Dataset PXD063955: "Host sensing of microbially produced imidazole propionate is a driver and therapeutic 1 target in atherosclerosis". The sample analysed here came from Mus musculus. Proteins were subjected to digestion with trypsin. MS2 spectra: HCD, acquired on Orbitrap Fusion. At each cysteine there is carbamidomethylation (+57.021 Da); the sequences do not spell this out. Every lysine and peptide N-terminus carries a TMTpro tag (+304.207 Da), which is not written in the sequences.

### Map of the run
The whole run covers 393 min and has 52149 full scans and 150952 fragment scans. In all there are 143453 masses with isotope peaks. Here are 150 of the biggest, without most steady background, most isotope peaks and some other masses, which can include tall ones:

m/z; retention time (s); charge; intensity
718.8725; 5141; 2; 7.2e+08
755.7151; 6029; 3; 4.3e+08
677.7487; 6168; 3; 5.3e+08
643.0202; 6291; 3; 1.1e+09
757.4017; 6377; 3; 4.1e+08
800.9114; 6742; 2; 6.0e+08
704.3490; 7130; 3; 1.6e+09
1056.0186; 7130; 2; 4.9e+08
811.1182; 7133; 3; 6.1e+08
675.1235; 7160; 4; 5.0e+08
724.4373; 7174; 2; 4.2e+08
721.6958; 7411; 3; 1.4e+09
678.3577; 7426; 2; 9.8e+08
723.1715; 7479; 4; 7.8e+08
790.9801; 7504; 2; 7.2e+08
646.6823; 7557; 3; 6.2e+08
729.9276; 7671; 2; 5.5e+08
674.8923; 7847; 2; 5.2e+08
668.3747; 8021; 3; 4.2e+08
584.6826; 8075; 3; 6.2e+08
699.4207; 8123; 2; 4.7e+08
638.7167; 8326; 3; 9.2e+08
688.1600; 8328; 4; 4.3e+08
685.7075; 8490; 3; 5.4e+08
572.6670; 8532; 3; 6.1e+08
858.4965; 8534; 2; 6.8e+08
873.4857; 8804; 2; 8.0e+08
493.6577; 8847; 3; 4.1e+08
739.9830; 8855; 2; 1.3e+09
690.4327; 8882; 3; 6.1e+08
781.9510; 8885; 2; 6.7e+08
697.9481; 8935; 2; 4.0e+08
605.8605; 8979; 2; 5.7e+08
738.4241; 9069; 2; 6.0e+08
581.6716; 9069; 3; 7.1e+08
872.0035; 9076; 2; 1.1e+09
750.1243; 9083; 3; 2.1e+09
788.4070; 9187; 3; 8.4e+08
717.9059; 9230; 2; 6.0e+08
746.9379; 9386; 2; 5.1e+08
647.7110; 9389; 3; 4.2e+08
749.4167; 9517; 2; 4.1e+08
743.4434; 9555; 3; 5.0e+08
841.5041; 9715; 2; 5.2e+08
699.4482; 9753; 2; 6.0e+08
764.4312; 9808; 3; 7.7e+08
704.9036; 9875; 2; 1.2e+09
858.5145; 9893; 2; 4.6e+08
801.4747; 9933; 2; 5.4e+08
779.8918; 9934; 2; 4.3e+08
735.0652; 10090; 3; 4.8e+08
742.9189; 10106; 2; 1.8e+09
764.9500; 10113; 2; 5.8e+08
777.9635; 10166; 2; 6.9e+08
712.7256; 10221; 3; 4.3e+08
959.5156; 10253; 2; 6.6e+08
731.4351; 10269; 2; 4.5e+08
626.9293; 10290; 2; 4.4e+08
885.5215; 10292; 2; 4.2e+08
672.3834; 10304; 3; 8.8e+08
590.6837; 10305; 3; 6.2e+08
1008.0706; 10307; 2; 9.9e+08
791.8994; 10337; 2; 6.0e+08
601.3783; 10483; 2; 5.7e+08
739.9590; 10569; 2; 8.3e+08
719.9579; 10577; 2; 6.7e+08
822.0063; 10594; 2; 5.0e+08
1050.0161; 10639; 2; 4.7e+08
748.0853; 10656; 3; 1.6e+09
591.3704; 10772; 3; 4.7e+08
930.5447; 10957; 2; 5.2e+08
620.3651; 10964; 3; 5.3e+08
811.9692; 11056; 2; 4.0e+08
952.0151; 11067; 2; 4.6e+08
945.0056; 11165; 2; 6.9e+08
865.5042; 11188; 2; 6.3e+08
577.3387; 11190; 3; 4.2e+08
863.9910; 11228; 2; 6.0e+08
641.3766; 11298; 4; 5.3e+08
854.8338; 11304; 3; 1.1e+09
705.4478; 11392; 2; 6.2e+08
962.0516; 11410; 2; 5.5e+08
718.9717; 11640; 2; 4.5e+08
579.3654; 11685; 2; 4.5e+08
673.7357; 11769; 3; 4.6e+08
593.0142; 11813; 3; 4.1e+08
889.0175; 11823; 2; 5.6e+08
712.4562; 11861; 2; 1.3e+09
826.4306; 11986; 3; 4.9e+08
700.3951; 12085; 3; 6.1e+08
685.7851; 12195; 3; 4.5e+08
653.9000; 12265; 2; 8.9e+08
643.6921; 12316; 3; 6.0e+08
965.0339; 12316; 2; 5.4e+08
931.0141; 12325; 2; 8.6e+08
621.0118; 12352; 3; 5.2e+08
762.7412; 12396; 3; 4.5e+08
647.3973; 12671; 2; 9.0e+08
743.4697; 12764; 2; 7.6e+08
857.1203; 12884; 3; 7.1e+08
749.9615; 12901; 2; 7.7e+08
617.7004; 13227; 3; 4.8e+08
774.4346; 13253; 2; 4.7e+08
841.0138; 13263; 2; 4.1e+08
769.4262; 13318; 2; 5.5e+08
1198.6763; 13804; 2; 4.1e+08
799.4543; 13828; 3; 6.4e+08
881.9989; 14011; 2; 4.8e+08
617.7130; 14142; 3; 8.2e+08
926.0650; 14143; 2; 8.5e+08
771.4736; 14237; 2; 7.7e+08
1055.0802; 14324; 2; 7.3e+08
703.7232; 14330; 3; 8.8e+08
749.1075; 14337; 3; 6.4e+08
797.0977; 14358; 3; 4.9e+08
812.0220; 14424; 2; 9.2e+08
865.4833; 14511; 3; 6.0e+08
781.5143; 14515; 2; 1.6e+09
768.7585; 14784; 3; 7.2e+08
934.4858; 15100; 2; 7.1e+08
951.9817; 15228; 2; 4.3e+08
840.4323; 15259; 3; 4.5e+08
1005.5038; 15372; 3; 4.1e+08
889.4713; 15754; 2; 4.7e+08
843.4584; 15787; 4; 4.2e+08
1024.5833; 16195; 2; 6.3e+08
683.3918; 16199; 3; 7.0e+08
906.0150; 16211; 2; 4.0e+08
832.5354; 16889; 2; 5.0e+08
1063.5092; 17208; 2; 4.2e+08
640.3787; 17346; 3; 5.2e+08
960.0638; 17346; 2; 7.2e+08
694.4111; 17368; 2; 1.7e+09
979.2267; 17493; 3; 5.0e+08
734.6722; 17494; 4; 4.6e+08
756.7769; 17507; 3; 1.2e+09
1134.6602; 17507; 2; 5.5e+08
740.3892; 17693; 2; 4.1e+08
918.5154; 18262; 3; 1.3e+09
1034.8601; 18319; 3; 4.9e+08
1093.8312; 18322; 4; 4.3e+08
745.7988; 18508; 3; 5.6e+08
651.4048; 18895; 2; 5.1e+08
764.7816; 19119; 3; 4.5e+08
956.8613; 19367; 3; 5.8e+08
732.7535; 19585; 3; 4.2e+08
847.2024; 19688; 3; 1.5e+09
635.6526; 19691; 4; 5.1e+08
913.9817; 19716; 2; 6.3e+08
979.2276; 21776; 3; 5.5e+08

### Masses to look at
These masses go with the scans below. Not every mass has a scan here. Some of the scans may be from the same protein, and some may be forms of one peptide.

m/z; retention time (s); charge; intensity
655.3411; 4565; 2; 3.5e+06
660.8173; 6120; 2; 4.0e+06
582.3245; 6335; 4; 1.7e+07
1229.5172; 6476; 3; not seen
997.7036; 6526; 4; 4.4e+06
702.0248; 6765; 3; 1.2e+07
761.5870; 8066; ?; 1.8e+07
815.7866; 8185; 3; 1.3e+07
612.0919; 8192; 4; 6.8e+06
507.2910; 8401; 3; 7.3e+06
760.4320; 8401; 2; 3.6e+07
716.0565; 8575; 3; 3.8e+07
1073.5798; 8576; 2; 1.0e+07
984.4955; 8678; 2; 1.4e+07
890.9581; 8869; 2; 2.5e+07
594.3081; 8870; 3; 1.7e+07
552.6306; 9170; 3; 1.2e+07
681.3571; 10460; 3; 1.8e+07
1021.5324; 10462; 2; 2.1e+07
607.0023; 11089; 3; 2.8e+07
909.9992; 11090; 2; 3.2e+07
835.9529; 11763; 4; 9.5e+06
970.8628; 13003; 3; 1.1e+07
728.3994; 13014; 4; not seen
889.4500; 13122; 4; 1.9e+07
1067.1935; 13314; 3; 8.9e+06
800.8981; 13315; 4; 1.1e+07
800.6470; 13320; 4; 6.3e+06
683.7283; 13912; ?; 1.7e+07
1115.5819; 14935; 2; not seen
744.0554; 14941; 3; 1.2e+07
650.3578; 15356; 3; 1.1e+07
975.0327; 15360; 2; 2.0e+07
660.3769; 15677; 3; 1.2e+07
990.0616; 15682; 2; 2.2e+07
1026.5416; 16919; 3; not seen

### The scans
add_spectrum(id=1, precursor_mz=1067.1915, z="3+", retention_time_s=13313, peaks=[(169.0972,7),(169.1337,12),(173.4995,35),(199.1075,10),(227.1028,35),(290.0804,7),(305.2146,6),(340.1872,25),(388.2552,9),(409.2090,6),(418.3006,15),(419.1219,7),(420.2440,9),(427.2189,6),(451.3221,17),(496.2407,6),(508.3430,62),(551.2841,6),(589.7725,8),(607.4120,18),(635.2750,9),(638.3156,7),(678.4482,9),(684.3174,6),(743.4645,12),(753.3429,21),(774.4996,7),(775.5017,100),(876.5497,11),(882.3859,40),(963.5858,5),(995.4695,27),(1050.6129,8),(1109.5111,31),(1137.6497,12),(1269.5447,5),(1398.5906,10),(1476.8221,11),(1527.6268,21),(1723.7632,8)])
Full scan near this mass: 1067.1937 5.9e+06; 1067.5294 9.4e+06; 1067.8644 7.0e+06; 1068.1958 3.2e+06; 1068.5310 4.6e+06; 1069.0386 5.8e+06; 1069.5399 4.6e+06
Possible sequences: {"DMSDELNCEEPVPELSSSTPAVGK": "99%"}
Identified fragments: 775.5017 = y5, 508.3430 = y2, 882.3859 = b5, 227.1028 = internal EP, 1109.5111 = b7, 995.4695 = b6, 340.1872 = internal PEL, 1527.6268 = b10, 753.3429 = b4, 607.4120 = y3, 451.3221 = y1, 1137.6497 = y9, 876.5497 = y6, 1476.8221 = y12, 1398.5906 = b9, 199.1075 = internal TP, 678.4482 = y4, 420.2440 = b1, 388.2552 = y5++, 1723.7632 = b12, 1050.6129 = y8, 290.0804 = internal CE, 638.3156 = b3, 169.0972 = internal PA, 419.1219 = internal CEE, 427.2189 = internal PELS, 551.2841 = b2, 305.2146 = whole tag, 963.5858 = y7, 1269.5447 = b8

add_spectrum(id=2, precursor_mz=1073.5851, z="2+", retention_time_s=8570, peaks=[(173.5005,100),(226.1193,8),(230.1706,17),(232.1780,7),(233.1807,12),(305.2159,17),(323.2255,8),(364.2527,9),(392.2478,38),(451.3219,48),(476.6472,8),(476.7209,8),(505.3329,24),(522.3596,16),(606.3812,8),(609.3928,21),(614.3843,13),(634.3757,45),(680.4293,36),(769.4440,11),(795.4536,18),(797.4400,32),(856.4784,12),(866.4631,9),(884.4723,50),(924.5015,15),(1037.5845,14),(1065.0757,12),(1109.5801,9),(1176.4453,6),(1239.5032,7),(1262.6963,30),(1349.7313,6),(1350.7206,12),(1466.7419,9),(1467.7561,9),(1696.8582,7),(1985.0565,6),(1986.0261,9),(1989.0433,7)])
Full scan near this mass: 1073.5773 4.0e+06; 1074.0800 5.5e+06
Possible sequences: {"SIEYSPQLEDASAK": "99%"}
Identified fragments: 884.4723 = b5, 451.3219 = y1, 634.3757 = b3, 392.2478 = b1, 680.4293 = y4, 797.4400 = b4, 1262.6963 = y9, 505.3329 = b2, 609.3928 = y3, 795.4536 = y5, 305.2159 = whole tag, 522.3596 = y2, 924.5015 = y6, 1037.5845 = y7, 1065.0757 = parent-NH3++, 856.4784 = a5, 769.4440 = a4, 1109.5801 = b7, 1467.7561 = b10 isotope, 866.4631 = b5-H2O, 364.2527 = a1, 1466.7419 = b10, 226.1193 = internal PQ, 606.3812 = a3, 1349.7313 = y10

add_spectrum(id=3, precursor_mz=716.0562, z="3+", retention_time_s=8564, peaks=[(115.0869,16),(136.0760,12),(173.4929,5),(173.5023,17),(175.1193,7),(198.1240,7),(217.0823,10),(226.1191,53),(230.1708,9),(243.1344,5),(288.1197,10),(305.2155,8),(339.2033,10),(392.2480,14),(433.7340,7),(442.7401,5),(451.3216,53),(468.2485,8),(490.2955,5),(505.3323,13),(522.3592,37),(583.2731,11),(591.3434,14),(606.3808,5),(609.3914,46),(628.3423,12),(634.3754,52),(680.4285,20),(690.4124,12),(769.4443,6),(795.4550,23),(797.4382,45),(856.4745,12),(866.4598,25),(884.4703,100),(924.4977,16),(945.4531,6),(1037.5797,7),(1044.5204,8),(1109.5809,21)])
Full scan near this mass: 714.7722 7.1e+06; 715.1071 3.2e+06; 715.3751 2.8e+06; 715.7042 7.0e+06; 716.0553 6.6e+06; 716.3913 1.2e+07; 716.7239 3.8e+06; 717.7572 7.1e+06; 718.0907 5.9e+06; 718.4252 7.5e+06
The same neutral mass as scan 2, at another charge and at about the same time. Shared peaks include that scan's b7, y1, y2, y3, y4, y5, y6 and y7.
Possible sequences: {"SIEYSPQLEDASAK": "99%"}
Identified fragments: 884.4703 = b5, 451.3216 = y1, 226.1191 = internal PQ, 634.3754 = b3, 609.3914 = y3, 797.4382 = b4, 522.3592 = y2, 866.4598 = b5-H2O, 795.4550 = y5, 1109.5809 = b7, 680.4285 = y4, 924.4977 = y6, 392.2480 = b1, 505.3323 = b2, 136.0760 = immonium Y, 856.4745 = a5, 583.2731 = internal PQLED, 339.2033 = internal PQL, 305.2155 = whole tag, 468.2485 = internal PQLE, 198.1240 = internal PQ-CO, 1037.5797 = y7, 769.4443 = a4, 606.3808 = a3, 243.1344 = internal IE

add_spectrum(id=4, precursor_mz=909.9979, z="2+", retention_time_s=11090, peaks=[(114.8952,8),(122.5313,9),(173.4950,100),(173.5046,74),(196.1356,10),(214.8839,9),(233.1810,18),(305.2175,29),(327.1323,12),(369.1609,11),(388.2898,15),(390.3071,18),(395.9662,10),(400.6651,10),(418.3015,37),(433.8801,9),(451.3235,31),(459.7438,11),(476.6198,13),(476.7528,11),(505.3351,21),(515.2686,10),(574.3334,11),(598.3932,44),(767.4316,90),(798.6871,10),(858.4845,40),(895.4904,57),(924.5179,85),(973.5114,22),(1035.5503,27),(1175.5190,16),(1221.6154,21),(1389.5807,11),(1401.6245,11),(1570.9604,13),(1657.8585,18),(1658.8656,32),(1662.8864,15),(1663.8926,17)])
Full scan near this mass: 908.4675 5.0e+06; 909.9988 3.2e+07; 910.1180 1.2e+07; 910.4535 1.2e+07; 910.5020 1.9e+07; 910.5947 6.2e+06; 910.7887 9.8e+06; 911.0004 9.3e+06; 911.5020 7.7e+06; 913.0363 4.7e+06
Possible sequences: {"LSFDQPNDFK": "99%"}
Identified fragments: 767.4316 = b4, 924.5179 = y5, 895.4904 = b5, 598.3932 = y2, 418.3015 = b1, 451.3235 = y1, 305.2175 = whole tag, 1035.5503 = y6-NH3, 1221.6154 = b8, 505.3351 = b2, 390.3071 = a1, 327.1323 = internal PND

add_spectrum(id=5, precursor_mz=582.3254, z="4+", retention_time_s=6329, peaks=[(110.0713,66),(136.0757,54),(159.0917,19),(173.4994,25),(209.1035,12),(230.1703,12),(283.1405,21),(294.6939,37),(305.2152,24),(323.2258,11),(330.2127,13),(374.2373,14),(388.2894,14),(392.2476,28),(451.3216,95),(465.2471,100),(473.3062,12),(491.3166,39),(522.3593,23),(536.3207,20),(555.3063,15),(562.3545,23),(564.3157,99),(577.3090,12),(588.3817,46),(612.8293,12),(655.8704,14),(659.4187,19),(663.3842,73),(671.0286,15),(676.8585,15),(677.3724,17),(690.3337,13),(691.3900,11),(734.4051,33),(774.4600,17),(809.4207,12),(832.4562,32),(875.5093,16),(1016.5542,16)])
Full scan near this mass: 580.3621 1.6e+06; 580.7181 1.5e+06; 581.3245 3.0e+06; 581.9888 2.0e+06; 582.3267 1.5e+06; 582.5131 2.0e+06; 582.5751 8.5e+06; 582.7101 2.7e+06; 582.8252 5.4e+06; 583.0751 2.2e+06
Possible sequences: {"CVVPGQAHAQVTWHK": "99%"}
Identified fragments: 465.2471 = b1, 564.3157 = b2, 451.3216 = y1, 663.3842 = b3, 110.0713 = immonium H, 588.3817 = y2, 294.6939 = y2++, 832.4562 = y12++, 305.2152 = whole tag, 283.1405 = internal PGQ, 536.3207 = a2, 159.0917 = immonium W, 774.4600 = y3, 875.5093 = y4, 1016.5542 = b7, 555.3063 = y12+++, 676.8585 = b10++, 655.8704 = y8++, 577.3090 = b8++, 209.1035 = internal AH, 612.8293 = b9++, 691.3900 = y9++

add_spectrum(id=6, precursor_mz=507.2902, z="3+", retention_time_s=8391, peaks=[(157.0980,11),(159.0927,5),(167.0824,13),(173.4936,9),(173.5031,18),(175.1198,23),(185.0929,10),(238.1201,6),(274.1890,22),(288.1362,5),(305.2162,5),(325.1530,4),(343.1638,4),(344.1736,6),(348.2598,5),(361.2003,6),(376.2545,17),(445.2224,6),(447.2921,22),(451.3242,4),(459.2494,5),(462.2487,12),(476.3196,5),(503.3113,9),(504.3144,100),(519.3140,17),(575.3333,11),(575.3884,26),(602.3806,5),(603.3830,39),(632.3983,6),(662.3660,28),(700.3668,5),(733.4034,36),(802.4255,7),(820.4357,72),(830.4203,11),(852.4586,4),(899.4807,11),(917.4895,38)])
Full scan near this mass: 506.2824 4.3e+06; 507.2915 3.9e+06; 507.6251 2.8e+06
Possible sequences: {"AAGVPSASITWR": "99%"}
Identified fragments: 504.3144 = b3, 820.4357 = y7, 603.3830 = b4, 917.4895 = y8, 733.4034 = y6, 662.3660 = y5, 575.3884 = a4, 175.1198 = y1, 447.2921 = b2, 376.2545 = b1, 167.0824 = internal PS-H2O, 462.2487 = y3, 157.0980 = internal GV, 575.3333 = y4, 899.4807 = y8-H2O, 185.0929 = internal PS, 802.4255 = y7-H2O, 445.2224 = y3-NH3, 344.1736 = y2-NH3, 361.2003 = y2, 159.0927 = immonium W, 348.2598 = a1, 305.2162 = whole tag, 459.2494 = y8++, 288.1362 = internal TW, 476.3196 = a3, 343.1638 = internal PSAS

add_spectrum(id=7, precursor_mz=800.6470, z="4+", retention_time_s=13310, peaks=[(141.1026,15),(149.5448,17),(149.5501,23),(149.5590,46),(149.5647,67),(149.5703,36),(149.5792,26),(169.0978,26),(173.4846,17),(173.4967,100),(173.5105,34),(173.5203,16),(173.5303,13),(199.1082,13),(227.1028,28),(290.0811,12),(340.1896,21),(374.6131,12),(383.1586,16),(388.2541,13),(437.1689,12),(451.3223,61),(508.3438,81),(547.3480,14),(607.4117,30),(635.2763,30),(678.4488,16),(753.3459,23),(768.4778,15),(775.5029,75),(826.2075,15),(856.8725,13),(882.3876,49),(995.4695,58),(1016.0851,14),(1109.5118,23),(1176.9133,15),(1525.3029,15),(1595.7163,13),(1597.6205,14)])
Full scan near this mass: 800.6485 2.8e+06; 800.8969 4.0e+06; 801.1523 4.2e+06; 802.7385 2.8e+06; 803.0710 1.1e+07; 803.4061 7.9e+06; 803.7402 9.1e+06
Same neutral mass as scan 1, in a different charge state and at about the same time. Recurring here: that scan's b6, b7, y1, y2, y3, y4, y5 and y5++.
Possible sequences: {"DMSDELNCEEPVPELSSSTPAVGK": "90%"}
Identified fragments: 508.3438 = y2, 775.5029 = y5, 451.3223 = y1, 995.4695 = b6, 882.3876 = b5, 607.4117 = y3, 1109.5118 = b7, 753.3459 = b4, 340.1896 = internal PEL, 678.4488 = y4, 388.2541 = y5++

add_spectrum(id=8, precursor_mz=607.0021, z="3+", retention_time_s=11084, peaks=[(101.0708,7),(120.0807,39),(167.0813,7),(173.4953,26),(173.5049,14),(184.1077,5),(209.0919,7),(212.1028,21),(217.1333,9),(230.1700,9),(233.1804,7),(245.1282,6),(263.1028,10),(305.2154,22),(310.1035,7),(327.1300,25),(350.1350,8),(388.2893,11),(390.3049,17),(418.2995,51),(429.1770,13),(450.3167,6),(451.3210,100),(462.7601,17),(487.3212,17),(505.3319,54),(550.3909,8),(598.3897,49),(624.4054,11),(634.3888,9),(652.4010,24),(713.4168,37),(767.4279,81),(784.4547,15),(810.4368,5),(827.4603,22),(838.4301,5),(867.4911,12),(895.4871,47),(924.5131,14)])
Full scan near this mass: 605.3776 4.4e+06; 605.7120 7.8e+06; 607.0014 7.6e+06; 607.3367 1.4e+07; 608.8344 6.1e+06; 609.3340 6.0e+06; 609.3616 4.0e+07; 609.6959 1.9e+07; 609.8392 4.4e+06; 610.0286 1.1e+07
The same neutral mass as scan 4, at another charge and at about the same time. Shared peaks include scan 4's b1, b2, b4, b5, y1, y2 and y5.
Possible sequences: {"LSFDQPNDFK": "99%"}
Identified fragments: 451.3210 = y1, 767.4279 = b4, 505.3319 = b2, 418.2995 = b1, 598.3897 = y2, 895.4871 = b5, 120.0807 = immonium F, 713.4168 = y3, 327.1300 = internal PND, 652.4010 = b3, 827.4603 = y4, 305.2154 = whole tag, 212.1028 = internal PN, 487.3212 = b2-H2O, 390.3049 = a1, 462.7601 = y5++, 924.5131 = y5, 867.4911 = a5, 624.4054 = a3, 263.1028 = internal FD, 634.3888 = b3-H2O, 350.1350 = internal SFD, 101.0708 = immonium Q, 810.4368 = y4-NH3, 184.1077 = internal PN-CO

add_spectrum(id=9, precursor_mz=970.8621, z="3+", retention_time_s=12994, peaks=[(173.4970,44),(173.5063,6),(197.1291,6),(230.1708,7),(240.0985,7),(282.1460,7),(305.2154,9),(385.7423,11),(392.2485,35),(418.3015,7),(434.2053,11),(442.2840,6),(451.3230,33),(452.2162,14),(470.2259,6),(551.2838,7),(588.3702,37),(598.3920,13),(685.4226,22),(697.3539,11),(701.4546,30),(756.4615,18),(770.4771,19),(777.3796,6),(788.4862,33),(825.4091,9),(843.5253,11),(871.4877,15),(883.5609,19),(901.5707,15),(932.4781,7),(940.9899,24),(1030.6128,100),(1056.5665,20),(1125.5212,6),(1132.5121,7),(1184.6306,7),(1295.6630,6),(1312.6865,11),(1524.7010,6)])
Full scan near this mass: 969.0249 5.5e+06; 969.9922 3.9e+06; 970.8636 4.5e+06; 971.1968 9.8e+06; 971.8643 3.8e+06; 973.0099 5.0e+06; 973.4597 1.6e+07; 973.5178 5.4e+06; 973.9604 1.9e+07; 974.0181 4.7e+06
Possible sequences: {"SPVISIEPPSSTVQQGQDASFK": "99%"}
Identified fragments: 1030.6128 = b7, 588.3702 = b3, 392.2485 = b1, 788.4862 = b5, 451.3230 = y1, 701.4546 = b4, 940.9899 = y15++, 685.4226 = y3, 1056.5665 = y7, 770.4771 = b5-H2O, 883.5609 = b6-H2O, 756.4615 = y4, 871.4877 = y5, 901.5707 = b6, 598.3920 = y2, 1312.6865 = y9, 305.2154 = whole tag, 282.1460 = internal PPS, 1184.6306 = y8, 932.4781 = y15-NH3++, 470.2259 = internal PPSST, 197.1291 = internal PV, 1295.6630 = y9-NH3

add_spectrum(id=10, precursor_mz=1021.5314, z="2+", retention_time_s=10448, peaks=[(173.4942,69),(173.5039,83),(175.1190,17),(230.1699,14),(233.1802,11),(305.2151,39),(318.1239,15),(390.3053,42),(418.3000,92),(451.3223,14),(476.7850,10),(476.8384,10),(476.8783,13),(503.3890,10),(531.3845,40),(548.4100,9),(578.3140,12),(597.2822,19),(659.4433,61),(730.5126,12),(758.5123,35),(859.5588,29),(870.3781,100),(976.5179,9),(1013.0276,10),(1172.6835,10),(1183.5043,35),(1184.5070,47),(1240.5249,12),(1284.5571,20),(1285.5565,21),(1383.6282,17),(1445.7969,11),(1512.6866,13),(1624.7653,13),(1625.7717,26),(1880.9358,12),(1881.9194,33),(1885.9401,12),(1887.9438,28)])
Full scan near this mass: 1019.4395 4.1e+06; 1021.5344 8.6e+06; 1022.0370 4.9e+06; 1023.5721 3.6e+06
Possible sequences: {"LLQVTPTDSGEYVCR": "99%"}
Identified fragments: 870.3781 = y7, 418.3000 = b1, 659.4433 = b3, 1184.5070 = y10 isotope, 390.3053 = a1, 531.3845 = b2, 305.2151 = whole tag, 758.5123 = b4, 1183.5043 = y10, 859.5588 = b5, 1285.5565 = y11 isotope, 1284.5571 = y11, 597.2822 = y4, 175.1190 = y1, 1383.6282 = y12, 318.1239 = y2-NH3, 1624.7653 = y14, 730.5126 = a4, 1445.7969 = b11, 1013.0276 = parent-NH3++, 503.3890 = a2, 1172.6835 = b8

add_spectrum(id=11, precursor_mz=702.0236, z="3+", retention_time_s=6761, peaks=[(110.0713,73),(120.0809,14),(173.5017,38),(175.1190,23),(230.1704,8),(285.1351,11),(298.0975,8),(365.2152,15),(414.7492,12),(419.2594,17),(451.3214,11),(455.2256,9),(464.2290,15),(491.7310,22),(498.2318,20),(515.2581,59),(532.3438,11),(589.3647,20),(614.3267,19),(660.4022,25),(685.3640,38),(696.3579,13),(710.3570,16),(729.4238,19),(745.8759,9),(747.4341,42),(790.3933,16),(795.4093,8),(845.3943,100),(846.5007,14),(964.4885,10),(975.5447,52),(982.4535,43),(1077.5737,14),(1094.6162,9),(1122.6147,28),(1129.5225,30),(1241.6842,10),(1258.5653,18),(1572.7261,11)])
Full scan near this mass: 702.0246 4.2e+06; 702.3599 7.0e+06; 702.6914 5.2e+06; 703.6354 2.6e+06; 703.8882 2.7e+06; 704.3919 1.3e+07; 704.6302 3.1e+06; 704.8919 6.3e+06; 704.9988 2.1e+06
Possible sequences: {"NIGASVEFHCAVPNER": "99%"}
Identified fragments: 845.3943 = y7, 110.0713 = immonium H, 515.2581 = y4, 975.5447 = b7, 982.4535 = y8, 747.4341 = b5, 685.3640 = y6, 1129.5225 = y9, 1122.6147 = b8, 660.4022 = b4, 175.1190 = y1, 491.7310 = y8++, 589.3647 = b3, 498.2318 = y4-NH3, 614.3267 = y5, 729.4238 = b5-H2O, 1258.5653 = y10, 419.2594 = b1, 710.3570 = b10++, 846.5007 = b6, 120.0809 = immonium F, 532.3438 = b2, 285.1351 = internal FH, 1572.7261 = y14, 745.8759 = b11++, 1094.6162 = a8, 795.4093 = b12++, 298.0975 = internal HC

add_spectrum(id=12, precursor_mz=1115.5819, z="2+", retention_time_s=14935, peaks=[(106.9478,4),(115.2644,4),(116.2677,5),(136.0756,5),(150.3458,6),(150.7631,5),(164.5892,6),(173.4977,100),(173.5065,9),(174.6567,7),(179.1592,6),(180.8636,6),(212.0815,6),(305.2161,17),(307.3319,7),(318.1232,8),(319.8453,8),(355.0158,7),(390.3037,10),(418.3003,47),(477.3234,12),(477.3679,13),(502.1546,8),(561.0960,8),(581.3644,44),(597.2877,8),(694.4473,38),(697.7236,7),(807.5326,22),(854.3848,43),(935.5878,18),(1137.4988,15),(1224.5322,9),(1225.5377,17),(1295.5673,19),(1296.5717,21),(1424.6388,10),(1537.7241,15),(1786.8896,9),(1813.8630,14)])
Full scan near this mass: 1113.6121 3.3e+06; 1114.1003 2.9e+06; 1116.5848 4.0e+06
Possible sequences: {"LYILQASPADAGEYVCR": "99%"}
Identified fragments: 418.3003 = b1, 581.3644 = b2, 854.3848 = y7, 694.4473 = b3, 807.5326 = b4, 1296.5717 = y12 isotope, 1295.5673 = y12, 935.5878 = b5, 305.2161 = whole tag, 1137.4988 = y10, 390.3037 = a1, 1224.5322 = y11, 318.1232 = y2-NH3, 597.2877 = y4, 136.0756 = immonium Y

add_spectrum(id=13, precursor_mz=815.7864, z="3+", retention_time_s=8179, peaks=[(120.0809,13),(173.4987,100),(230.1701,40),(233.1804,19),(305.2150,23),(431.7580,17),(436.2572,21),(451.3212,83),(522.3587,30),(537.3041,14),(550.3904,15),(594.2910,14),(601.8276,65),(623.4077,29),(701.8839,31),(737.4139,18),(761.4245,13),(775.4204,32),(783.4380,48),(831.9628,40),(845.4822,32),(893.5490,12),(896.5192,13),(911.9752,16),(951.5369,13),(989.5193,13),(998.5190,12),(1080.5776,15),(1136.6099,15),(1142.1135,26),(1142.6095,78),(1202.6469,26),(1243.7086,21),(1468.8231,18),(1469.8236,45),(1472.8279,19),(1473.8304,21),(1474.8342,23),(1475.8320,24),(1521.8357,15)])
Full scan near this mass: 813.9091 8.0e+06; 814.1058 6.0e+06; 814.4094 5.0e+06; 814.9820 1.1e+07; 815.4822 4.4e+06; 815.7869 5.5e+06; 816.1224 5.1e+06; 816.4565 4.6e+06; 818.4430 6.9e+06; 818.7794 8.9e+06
Possible sequences: {"SQSVRPGADVTFICTAK": "99%"}
Identified fragments: 451.3212 = y1, 601.8276 = b9++, 783.4380 = y4, 831.9628 = b13++, 845.4822 = b5-NH3, 775.4204 = b12++, 701.8839 = b11++, 522.3587 = y2, 623.4077 = y3, 1202.6469 = b9, 305.2150 = whole tag, 1243.7086 = y8, 431.7580 = b5++, 911.9752 = b14++, 896.5192 = y5, 120.0809 = immonium F

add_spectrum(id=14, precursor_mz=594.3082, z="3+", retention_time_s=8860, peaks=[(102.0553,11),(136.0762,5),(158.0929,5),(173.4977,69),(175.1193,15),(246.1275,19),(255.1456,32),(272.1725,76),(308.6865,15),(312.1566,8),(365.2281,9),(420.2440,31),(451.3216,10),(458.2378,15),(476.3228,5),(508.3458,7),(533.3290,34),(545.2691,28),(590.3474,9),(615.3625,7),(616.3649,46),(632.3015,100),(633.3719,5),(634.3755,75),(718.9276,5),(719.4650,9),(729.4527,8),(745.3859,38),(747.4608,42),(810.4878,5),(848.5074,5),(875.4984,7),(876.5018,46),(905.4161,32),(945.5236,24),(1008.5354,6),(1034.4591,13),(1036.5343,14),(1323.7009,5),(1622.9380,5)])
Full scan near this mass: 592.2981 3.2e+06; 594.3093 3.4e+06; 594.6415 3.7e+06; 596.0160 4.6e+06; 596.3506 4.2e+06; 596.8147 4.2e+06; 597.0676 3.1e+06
Possible sequences: {"DITLECISSGEPR": "99%"}
Identified fragments: 632.3015 = y6, 272.1725 = y2, 634.3755 = b3, 616.3649 = b3-H2O, 876.5018 = b5, 747.4608 = b4, 745.3859 = y7, 533.3290 = b2, 905.4161 = y8, 255.1456 = y2-NH3, 420.2440 = b1, 545.2691 = y5, 458.2378 = y4, 175.1193 = y1, 1036.5343 = b6, 1034.4591 = y9, 102.0553 = immonium E, 719.4650 = a4, 729.4527 = b4-H2O, 1008.5354 = a6, 158.0929 = y1-NH3, 848.5074 = a5

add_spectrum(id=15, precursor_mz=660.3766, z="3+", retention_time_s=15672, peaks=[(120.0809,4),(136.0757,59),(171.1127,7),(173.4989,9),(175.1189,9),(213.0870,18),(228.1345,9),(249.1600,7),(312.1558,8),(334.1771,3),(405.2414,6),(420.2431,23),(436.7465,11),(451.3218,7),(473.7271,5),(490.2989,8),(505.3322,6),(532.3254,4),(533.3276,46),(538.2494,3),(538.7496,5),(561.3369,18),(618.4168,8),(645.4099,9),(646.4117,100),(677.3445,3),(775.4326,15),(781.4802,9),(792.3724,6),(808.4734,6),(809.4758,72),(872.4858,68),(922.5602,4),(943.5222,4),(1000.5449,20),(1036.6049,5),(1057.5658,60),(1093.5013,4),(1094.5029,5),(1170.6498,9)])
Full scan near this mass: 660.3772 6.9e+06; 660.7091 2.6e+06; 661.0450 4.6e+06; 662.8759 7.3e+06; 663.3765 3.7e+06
Possible sequences: {"DIIYIGGAPDVATLTR": "99%"}
Identified fragments: 646.4117 = b3, 809.4758 = b4, 872.4858 = y8, 1057.5658 = y11, 136.0757 = immonium Y, 533.3276 = b2, 420.2431 = b1, 1000.5449 = y10, 561.3369 = y5, 213.0870 = internal PD, 775.4326 = y7, 436.7465 = y8++, 175.1189 = y1, 228.1345 = internal IGG, 781.4802 = a4, 1170.6498 = y12, 312.1558 = internal PDV, 618.4168 = a3, 490.2989 = y4, 171.1127 = internal IG, 505.3322 = a2, 1036.6049 = b7, 943.5222 = y9, 922.5602 = b5, 334.1771 = internal YIG

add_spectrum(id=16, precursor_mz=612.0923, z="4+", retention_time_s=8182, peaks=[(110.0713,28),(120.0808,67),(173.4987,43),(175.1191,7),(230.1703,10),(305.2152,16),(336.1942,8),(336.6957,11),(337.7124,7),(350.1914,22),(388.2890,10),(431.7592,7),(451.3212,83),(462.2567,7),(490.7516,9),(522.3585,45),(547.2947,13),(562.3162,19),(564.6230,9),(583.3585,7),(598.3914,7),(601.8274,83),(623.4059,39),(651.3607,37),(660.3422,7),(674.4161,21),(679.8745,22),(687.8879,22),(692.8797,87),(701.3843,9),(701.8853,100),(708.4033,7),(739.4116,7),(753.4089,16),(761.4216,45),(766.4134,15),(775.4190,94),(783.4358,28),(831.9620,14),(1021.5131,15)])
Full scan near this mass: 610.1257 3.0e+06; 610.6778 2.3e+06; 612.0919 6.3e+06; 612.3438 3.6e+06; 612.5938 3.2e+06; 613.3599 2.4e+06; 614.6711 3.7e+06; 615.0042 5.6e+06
Same neutral mass as scan 13, in a different charge state and at about the same time. Recurring here: scan 13's b9++, b11++, b12++, b13++, y1, y2, y3 and y4.
Possible sequences: {"SQSVRPGADVTFICTAK": "99%"}
Identified fragments: 701.8853 = b11++, 775.4190 = b12++, 692.8797 = b11-H2O++, 601.8274 = b9++, 451.3212 = y1, 120.0808 = immonium F, 522.3585 = y2, 623.4059 = y3, 651.3607 = b10++, 783.4358 = y4, 679.8745 = y9++, 305.2152 = whole tag, 766.4134 = y4-NH3, 831.9620 = b13++, 431.7592 = b5++

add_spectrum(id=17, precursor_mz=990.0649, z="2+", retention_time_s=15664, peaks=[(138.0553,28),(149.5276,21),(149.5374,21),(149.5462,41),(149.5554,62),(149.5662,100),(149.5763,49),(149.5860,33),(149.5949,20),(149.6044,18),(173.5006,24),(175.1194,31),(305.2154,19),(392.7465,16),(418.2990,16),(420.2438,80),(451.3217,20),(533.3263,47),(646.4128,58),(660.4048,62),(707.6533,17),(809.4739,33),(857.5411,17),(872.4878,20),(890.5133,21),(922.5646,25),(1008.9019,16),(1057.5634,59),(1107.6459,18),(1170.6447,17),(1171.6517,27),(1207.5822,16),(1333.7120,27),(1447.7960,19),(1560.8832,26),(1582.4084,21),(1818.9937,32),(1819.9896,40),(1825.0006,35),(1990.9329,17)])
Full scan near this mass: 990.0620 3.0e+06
The same neutral mass as scan 15, at another charge and at about the same time. Shared peaks include scan 15's b2, b3, b4, b5, y1, y8, y11 and y12.
Possible sequences: {"DIIYIGGAPDVATLTR": "99%"}
Identified fragments: 420.2438 = b1, 660.4048 = y6, 1057.5634 = y11, 646.4128 = b3, 533.3263 = b2, 809.4739 = b4, 175.1194 = y1, 1333.7120 = y13, 922.5646 = b5, 872.4878 = y8, 305.2154 = whole tag, 1107.6459 = b8, 1170.6447 = y12

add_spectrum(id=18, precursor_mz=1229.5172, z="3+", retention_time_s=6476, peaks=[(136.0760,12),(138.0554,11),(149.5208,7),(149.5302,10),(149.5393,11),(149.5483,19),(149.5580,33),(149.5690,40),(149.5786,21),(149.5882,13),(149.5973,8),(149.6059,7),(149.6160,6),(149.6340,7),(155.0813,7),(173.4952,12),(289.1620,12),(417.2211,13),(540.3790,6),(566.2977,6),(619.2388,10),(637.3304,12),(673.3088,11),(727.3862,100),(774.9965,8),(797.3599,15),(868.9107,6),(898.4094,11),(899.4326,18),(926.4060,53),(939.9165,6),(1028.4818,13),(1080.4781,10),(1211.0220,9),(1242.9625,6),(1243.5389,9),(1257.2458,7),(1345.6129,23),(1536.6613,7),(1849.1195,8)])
Possible sequences: {"CTACEPGYTGQYCEQCAPGYEGDPNVQGGR picked at isotope +1": "80%"}
Identified fragments: 727.3862 = y7, 926.4060 = b5, 1345.6129 = y13, 899.4326 = y9, 797.3599 = b4, 417.2211 = y4, 1028.4818 = y10, 289.1620 = y3, 637.3304 = b3, 136.0760 = immonium Y, 673.3088 = y13++, 898.4094 = a5, 1080.4781 = b7, 619.2388 = internal PGYEGD, 1243.5389 = b8, 155.0813 = internal PG, 566.2977 = b2

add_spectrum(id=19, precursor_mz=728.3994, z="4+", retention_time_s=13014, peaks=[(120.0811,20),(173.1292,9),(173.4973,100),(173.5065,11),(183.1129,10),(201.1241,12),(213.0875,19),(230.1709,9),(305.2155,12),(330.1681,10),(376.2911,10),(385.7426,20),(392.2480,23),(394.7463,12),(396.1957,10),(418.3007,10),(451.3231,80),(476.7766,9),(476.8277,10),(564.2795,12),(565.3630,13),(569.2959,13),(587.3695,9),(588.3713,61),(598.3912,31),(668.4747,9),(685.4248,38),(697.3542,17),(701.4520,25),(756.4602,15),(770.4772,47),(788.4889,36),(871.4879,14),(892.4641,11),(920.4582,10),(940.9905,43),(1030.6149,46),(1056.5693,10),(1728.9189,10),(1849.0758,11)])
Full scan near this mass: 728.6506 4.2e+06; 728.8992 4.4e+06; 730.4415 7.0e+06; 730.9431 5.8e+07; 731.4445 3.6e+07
Same neutral mass as scan 9, in a different charge state and at about the same time. Recurring here: scan 9's b7, y1, y2, y3, y4, y5, y7 and y15++.
Possible sequences: {"SPVISIEPPSSTVQQGQDASFK": "99%"}
Identified fragments: 451.3231 = y1, 588.3713 = b3, 770.4772 = b5-H2O, 1030.6149 = b7, 940.9905 = y15++, 685.4248 = y3, 788.4889 = b5, 598.3912 = y2, 701.4520 = b4, 392.2480 = b1, 120.0811 = immonium F, 756.4602 = y4, 871.4879 = y5, 569.2959 = internal PPSSTV, 305.2155 = whole tag, 201.1241 = internal IS, 892.4641 = y14++, 183.1129 = internal IS-H2O, 1056.5693 = y7, 330.1681 = internal SIE, 173.1292 = internal IS-CO

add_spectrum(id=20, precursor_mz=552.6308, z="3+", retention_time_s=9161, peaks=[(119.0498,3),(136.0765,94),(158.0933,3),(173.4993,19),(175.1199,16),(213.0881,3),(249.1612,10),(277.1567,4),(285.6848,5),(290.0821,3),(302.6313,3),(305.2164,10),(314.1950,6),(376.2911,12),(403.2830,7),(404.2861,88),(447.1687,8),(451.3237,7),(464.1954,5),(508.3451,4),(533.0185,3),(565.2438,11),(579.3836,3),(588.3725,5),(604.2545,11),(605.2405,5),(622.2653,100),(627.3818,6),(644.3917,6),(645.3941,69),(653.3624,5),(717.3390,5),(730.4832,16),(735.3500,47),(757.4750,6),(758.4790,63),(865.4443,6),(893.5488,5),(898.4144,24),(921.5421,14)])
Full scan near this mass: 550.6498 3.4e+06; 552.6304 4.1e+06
Possible sequences: {"VPSGLYLGTCER": "99%"}
Identified fragments: 622.2653 = y5, 136.0765 = immonium Y, 404.2861 = b1, 645.3941 = b4, 758.4790 = b5, 735.3500 = y6, 898.4144 = y7, 175.1199 = y1, 730.4832 = a5, 921.5421 = b6, 376.2911 = a1, 604.2545 = y5-H2O, 565.2438 = y4, 305.2164 = whole tag, 249.1612 = internal LY-CO, 447.1687 = y3-NH3, 627.3818 = b4-H2O, 588.3725 = b3, 464.1954 = y3, 605.2405 = y5-NH3, 893.5488 = a6, 717.3390 = y6-H2O, 277.1567 = internal LY, 302.6313 = y5-H2O++, 290.0821 = internal CE, 158.0933 = y1-NH3

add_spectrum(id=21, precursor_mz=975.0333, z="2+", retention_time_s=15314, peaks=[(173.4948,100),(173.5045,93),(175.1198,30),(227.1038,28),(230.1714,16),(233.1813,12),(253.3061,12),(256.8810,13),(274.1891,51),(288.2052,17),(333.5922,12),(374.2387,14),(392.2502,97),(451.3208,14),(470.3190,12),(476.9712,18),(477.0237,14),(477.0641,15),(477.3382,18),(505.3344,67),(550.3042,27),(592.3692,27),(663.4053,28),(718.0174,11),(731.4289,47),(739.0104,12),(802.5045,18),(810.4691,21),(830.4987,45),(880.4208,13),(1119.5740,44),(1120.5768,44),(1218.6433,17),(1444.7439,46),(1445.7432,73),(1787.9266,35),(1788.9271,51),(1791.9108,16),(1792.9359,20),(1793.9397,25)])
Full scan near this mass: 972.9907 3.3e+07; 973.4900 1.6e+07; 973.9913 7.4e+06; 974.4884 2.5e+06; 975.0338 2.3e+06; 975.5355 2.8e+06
Possible sequences: {"SLPEVPETIEFEVR": "99%"}
Identified fragments: 392.2502 = b1, 1445.7432 = y12 isotope, 505.3344 = b2, 274.1891 = y2, 731.4289 = b4, 1444.7439 = y12, 830.4987 = b5, 1120.5768 = y9 isotope, 1119.5740 = y9, 175.1198 = y1, 550.3042 = y4, 477.3382 = a2, 802.5045 = a5, 1218.6433 = y10

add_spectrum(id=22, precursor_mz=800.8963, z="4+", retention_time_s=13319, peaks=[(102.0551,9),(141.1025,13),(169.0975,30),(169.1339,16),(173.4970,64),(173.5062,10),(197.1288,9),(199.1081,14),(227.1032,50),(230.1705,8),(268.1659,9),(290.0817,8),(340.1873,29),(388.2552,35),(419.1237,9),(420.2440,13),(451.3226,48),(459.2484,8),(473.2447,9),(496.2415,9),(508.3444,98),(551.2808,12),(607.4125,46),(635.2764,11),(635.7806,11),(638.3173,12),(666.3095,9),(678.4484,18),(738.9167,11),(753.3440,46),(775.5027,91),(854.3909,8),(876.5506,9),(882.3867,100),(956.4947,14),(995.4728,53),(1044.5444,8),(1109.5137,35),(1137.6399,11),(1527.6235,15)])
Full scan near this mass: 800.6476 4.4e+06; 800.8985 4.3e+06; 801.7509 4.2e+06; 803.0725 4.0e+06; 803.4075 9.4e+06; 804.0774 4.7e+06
Possible sequences: {"DMSDELNCEEPVPELSSSTPAVGK picked at isotope +1": "99%"}
Identified fragments: 882.3867 = b5, 508.3444 = y2, 775.5027 = y5, 995.4728 = b6, 227.1032 = internal EP, 451.3226 = y1, 753.3440 = b4, 607.4125 = y3, 388.2552 = y5++, 1109.5137 = b7, 169.0975 = internal PA, 340.1873 = internal PEL, 678.4484 = y4, 169.1339 = internal PV-CO, 1527.6235 = b10, 199.1081 = internal TP, 141.1025 = internal PA-CO, 420.2440 = b1, 638.3173 = b3, 551.2808 = b2, 1137.6399 = y9, 738.9167 = y12++, 268.1659 = internal PAV, 419.1237 = internal CEE, 102.0551 = immonium E, 197.1288 = internal PV, 876.5506 = y6, 854.3909 = a5, 290.0817 = internal CE

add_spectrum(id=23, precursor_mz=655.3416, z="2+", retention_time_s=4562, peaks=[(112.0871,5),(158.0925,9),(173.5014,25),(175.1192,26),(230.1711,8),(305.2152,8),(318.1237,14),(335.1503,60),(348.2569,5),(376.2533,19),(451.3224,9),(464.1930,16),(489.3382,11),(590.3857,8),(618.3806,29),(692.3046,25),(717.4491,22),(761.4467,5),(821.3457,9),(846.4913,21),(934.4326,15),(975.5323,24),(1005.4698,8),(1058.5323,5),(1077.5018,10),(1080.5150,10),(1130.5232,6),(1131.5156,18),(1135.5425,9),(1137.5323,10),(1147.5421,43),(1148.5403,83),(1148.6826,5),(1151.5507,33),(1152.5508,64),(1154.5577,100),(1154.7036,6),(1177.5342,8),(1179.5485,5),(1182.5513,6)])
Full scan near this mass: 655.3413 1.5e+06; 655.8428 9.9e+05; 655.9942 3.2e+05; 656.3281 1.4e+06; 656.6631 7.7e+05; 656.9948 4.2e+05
Possible sequences: {"ALEVEECR": "99%"}
Identified fragments: 335.1503 = y2, 618.3806 = b3, 175.1192 = y1, 692.3046 = y5, 975.5323 = b6, 717.4491 = b4, 846.4913 = b5, 376.2533 = b1, 464.1930 = y3, 934.4326 = y7, 318.1237 = y2-NH3, 489.3382 = b2, 821.3457 = y6, 158.0925 = y1-NH3, 305.2152 = whole tag, 590.3857 = a3, 348.2569 = a1, 112.0871 = immonium R-NH3

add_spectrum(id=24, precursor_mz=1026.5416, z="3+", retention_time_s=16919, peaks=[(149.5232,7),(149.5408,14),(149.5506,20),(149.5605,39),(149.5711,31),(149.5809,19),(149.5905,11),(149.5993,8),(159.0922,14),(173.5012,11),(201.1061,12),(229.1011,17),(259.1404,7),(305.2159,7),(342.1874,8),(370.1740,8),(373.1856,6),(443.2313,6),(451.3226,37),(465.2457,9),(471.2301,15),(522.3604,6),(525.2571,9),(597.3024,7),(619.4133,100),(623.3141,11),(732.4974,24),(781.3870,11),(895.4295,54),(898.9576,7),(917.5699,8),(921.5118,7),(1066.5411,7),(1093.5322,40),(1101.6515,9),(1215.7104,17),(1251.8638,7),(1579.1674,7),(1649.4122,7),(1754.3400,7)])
Possible sequences: {"CSATGNPTPMLEWIGGPSGQLPAK": "99%"}
Identified fragments: 619.4133 = y3, 895.4295 = b6, 1093.5322 = b8, 451.3226 = y1, 732.4974 = y4, 229.1011 = internal PM, 1215.7104 = y10, 471.2301 = internal PMLE, 159.0922 = immonium W, 201.1061 = internal PM-CO, 623.3141 = b3, 781.3870 = b5, 465.2457 = b1, 342.1874 = internal PML, 370.1740 = internal TGNP, 917.5699 = y6, 305.2159 = whole tag, 522.3604 = y2, 443.2313 = internal TPML

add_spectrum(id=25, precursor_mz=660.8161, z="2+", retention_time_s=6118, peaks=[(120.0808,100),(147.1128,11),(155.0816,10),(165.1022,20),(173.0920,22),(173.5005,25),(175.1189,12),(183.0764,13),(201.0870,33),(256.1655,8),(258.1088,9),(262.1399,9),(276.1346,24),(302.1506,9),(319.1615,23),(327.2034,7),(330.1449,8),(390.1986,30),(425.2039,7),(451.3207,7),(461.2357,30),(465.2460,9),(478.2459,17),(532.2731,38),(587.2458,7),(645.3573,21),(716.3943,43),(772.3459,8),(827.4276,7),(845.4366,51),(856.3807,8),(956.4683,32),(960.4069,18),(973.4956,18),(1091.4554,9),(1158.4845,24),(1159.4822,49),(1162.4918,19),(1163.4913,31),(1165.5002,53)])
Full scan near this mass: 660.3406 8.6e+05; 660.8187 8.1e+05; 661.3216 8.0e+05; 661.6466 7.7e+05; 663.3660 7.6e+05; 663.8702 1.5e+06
Possible sequences: {"CFCMGVSR": "99%"}
Identified fragments: 120.0808 = immonium F, 960.4069 = b5, 175.1189 = y1, 465.2460 = b1, 772.3459 = b3, 856.3807 = y7

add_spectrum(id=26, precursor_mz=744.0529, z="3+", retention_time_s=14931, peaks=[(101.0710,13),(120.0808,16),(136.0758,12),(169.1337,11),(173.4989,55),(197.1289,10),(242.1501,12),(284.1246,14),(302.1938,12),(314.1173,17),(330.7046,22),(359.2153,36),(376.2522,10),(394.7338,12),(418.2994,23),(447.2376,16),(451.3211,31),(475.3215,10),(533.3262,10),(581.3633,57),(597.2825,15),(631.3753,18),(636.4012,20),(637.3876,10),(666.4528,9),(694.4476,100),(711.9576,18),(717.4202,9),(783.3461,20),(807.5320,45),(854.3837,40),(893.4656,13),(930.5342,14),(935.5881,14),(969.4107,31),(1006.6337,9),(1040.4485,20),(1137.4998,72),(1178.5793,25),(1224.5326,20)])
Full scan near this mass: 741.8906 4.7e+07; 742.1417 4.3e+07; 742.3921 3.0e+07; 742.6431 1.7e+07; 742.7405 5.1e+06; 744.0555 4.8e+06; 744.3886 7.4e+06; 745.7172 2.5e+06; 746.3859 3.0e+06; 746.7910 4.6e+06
The same neutral mass as scan 12, in a different charge state and at about the same time. Recurring here: that scan's b2, b3, b4, b5, y4, y7, y10 and y11.
Possible sequences: {"LYILQASPADAGEYVCR": "99%"}
Identified fragments: 694.4476 = b3, 1137.4998 = y10, 581.3633 = b2, 807.5320 = b4, 854.3837 = y7, 969.4107 = y8, 418.2994 = b1, 1224.5326 = y11, 1040.4485 = y9, 783.3461 = y6, 597.2825 = y4, 935.5881 = b5, 284.1246 = internal PAD, 101.0710 = immonium Q, 136.0758 = immonium Y, 242.1501 = internal LQ, 666.4528 = a3, 1006.6337 = b6

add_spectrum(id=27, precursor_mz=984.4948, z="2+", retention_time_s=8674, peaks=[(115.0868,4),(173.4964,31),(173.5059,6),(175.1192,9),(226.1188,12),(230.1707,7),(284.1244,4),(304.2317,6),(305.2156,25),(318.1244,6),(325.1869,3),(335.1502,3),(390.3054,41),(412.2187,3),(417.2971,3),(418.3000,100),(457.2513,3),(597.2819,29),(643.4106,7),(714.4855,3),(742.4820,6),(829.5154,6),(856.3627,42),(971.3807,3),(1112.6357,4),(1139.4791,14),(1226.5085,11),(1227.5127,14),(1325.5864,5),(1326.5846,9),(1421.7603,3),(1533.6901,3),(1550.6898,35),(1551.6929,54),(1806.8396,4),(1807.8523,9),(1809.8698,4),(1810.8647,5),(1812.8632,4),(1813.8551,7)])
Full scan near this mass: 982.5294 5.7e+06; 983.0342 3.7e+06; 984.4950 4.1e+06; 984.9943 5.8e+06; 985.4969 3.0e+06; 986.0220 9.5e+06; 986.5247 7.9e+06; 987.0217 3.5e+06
Possible sequences: {"LPQVSPADSGDYVCR": "99%"}
Identified fragments: 418.3000 = b1, 1551.6929 = y14 isotope, 856.3627 = y7, 390.3054 = a1, 1550.6898 = y14, 597.2819 = y4, 305.2156 = whole tag, 1139.4791 = y10, 1227.5127 = y11 isotope, 226.1188 = internal PQ, 1226.5085 = y11, 175.1192 = y1, 643.4106 = b3, 829.5154 = b5, 742.4820 = b4, 318.1244 = y2-NH3, 1325.5864 = y12, 284.1244 = internal PAD, 1112.6357 = b8, 335.1502 = y2, 412.2187 = internal PQVS, 325.1869 = internal PQV, 714.4855 = a4, 971.3807 = y8

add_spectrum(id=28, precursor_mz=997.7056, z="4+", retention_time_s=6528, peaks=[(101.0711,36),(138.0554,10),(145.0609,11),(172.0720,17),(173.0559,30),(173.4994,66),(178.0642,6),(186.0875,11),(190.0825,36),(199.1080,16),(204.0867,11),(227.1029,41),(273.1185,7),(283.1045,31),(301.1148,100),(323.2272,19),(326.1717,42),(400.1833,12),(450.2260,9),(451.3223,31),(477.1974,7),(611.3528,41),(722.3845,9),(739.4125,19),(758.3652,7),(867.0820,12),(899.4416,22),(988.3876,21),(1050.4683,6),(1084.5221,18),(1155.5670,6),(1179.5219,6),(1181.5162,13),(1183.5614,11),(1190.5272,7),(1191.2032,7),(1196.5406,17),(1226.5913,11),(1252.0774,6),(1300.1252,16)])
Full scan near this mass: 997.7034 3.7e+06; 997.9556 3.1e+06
Possible sequences: {"DGQVPEVLGCGCDPHGSISSQCDAAGQCQCK picked at isotope +2": "60%"}
Identified fragments: 326.1717 = internal VPE, 611.3528 = y2, 101.0711 = immonium Q, 451.3223 = y1, 899.4416 = y4, 739.4125 = y3, 1084.5221 = y6, 1196.5406 = y19-H2O++, 1226.5913 = y8, 450.2260 = y4++, 722.3845 = y3-NH3, 1155.5670 = y7

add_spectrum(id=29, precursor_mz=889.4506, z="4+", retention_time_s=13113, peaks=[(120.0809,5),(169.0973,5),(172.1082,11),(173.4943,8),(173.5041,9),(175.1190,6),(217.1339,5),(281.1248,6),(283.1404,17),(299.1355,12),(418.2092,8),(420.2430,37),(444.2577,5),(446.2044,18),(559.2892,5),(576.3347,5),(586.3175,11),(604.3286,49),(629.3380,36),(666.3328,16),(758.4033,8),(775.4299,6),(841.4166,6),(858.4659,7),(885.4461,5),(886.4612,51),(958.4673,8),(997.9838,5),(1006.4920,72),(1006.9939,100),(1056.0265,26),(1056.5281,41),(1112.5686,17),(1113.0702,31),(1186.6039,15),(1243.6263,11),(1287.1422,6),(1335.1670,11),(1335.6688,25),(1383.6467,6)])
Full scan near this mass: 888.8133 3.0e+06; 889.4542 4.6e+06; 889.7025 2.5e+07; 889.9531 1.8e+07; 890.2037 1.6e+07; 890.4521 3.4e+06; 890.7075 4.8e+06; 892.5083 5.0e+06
Possible sequences: {"DPSPGQPSNFIVPFQEQAWQRPDGQPATR": "90%"}
Identified fragments: 1006.9939 = y17++ isotope, 1006.4920 = y17++, 886.4612 = b6, 604.3286 = b3, 1056.5281 = y18++ isotope, 420.2430 = b1, 629.3380 = y6, 1113.0702 = y19++ isotope, 1056.0265 = y18++, 1335.6688 = y23++ isotope, 446.2044 = internal PSNF, 1112.5686 = y19++, 283.1404 = internal PGQ, 299.1355 = internal PSN, 1335.1670 = y23++, 586.3175 = b3-H2O, 758.4033 = b5, 858.4659 = a6, 175.1190 = y1, 841.4166 = y8, 281.1248 = internal PSN-H2O, 997.9838 = y17-NH3++, 120.0809 = immonium F, 559.2892 = internal PSNFI, 576.3347 = a3, 444.2577 = y4, 169.0973 = internal PA

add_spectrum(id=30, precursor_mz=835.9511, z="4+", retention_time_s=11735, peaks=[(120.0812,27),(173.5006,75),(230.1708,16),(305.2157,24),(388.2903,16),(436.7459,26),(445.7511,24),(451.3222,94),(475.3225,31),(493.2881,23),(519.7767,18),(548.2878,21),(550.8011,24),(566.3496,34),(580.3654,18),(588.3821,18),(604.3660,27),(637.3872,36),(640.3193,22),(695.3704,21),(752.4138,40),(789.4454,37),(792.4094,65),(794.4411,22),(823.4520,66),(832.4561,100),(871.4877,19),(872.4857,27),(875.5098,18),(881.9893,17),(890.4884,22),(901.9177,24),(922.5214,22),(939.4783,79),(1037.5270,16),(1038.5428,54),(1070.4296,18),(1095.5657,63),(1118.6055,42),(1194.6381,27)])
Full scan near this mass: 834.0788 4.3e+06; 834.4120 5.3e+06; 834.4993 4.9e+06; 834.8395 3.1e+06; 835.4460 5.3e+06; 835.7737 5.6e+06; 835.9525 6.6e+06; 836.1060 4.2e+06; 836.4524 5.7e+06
Possible sequences: {"VAEGQTLDLSCVVPGQAHAQVTWHK picked at isotope +1": "90%"}
Identified fragments: 832.4561 = y12++, 451.3222 = y1, 823.4520 = y12-H2O++, 1118.6055 = b8, 789.4454 = b5, 475.3225 = b2, 604.3660 = b3, 872.4857 = b6-H2O, 305.2157 = whole tag, 890.4884 = b6, 922.5214 = y14-H2O++, 588.3821 = y2, 875.5098 = y4, 881.9893 = y13++

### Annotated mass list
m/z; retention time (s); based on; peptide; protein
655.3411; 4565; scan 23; ALEVEECR; Hspg2
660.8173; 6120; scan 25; CFCMGVSR; Hspg2
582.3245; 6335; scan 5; CVVPGQAHAQVTWHK; Hspg2
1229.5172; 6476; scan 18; CTACEPGYTGQYCEQCAPGYEGDPNVQGGR picked at isotope +1 (uncertain); Hspg2, if the peptide is right
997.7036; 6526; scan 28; DGQVPEVLGCGCDPHGSISSQCDAAGQCQCK picked at isotope +2 (uncertain); Hspg2, if the peptide is right
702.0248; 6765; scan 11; NIGASVEFHCAVPNER; Hspg2
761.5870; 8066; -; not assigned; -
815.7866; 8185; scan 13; SQSVRPGADVTFICTAK; Hspg2
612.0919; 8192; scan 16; SQSVRPGADVTFICTAK; Hspg2
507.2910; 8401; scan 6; AAGVPSASITWR; Hspg2
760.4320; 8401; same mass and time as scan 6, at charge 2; AAGVPSASITWR; Hspg2
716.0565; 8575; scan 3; SIEYSPQLEDASAK; Hspg2
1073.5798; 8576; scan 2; SIEYSPQLEDASAK; Hspg2
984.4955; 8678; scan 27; LPQVSPADSGDYVCR; a variant or close relative of Hspg2
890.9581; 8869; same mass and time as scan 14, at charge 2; DITLECISSGEPR; Hspg2
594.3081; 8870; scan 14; DITLECISSGEPR; Hspg2
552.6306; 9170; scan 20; VPSGLYLGTCER; Hspg2
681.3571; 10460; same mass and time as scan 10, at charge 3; LLQVTPTDSGEYVCR; a variant or close relative of Hspg2
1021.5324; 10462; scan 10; LLQVTPTDSGEYVCR; a variant or close relative of Hspg2
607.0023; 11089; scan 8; LSFDQPNDFK; Hspg2
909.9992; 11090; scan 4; LSFDQPNDFK; Hspg2
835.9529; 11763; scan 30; VAEGQTLDLSCVVPGQAHAQVTWHK picked at isotope +1; Hspg2
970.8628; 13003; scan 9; SPVISIEPPSSTVQQGQDASFK; Hspg2
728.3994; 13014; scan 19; SPVISIEPPSSTVQQGQDASFK; Hspg2
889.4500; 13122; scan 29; DPSPGQPSNFIVPFQEQAWQRPDGQPATR; Hspg2
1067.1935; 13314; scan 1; DMSDELNCEEPVPELSSSTPAVGK; Hspg2
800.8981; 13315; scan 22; DMSDELNCEEPVPELSSSTPAVGK picked at isotope +1; Hspg2
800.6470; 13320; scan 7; DMSDELNCEEPVPELSSSTPAVGK; Hspg2
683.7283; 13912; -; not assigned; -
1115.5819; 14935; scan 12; LYILQASPADAGEYVCR; a variant or close relative of Hspg2
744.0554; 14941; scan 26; LYILQASPADAGEYVCR; a variant or close relative of Hspg2
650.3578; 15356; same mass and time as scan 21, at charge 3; SLPEVPETIEFEVR; Hspg2
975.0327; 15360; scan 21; SLPEVPETIEFEVR; Hspg2
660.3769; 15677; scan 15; DIIYIGGAPDVATLTR; Hspg2
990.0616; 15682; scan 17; DIIYIGGAPDVATLTR; Hspg2
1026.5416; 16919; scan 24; CSATGNPTPMLEWIGGPSGQLPAK; Hspg2

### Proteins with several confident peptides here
- Scans 1, 2, 3, 4, 5, 6, 7, 8, 9, 10, 11, 12, 13, 14, 15, 16, 17, 19, 20, 21, 22, 23, 24, 25, 26, 27, 29 and 30: 20 peptides of Basement membrane-specific heparan sulfate proteoglycan core protein (Hspg2, Q05793) or of its close relatives. Scans 18 and 28 may belong here too.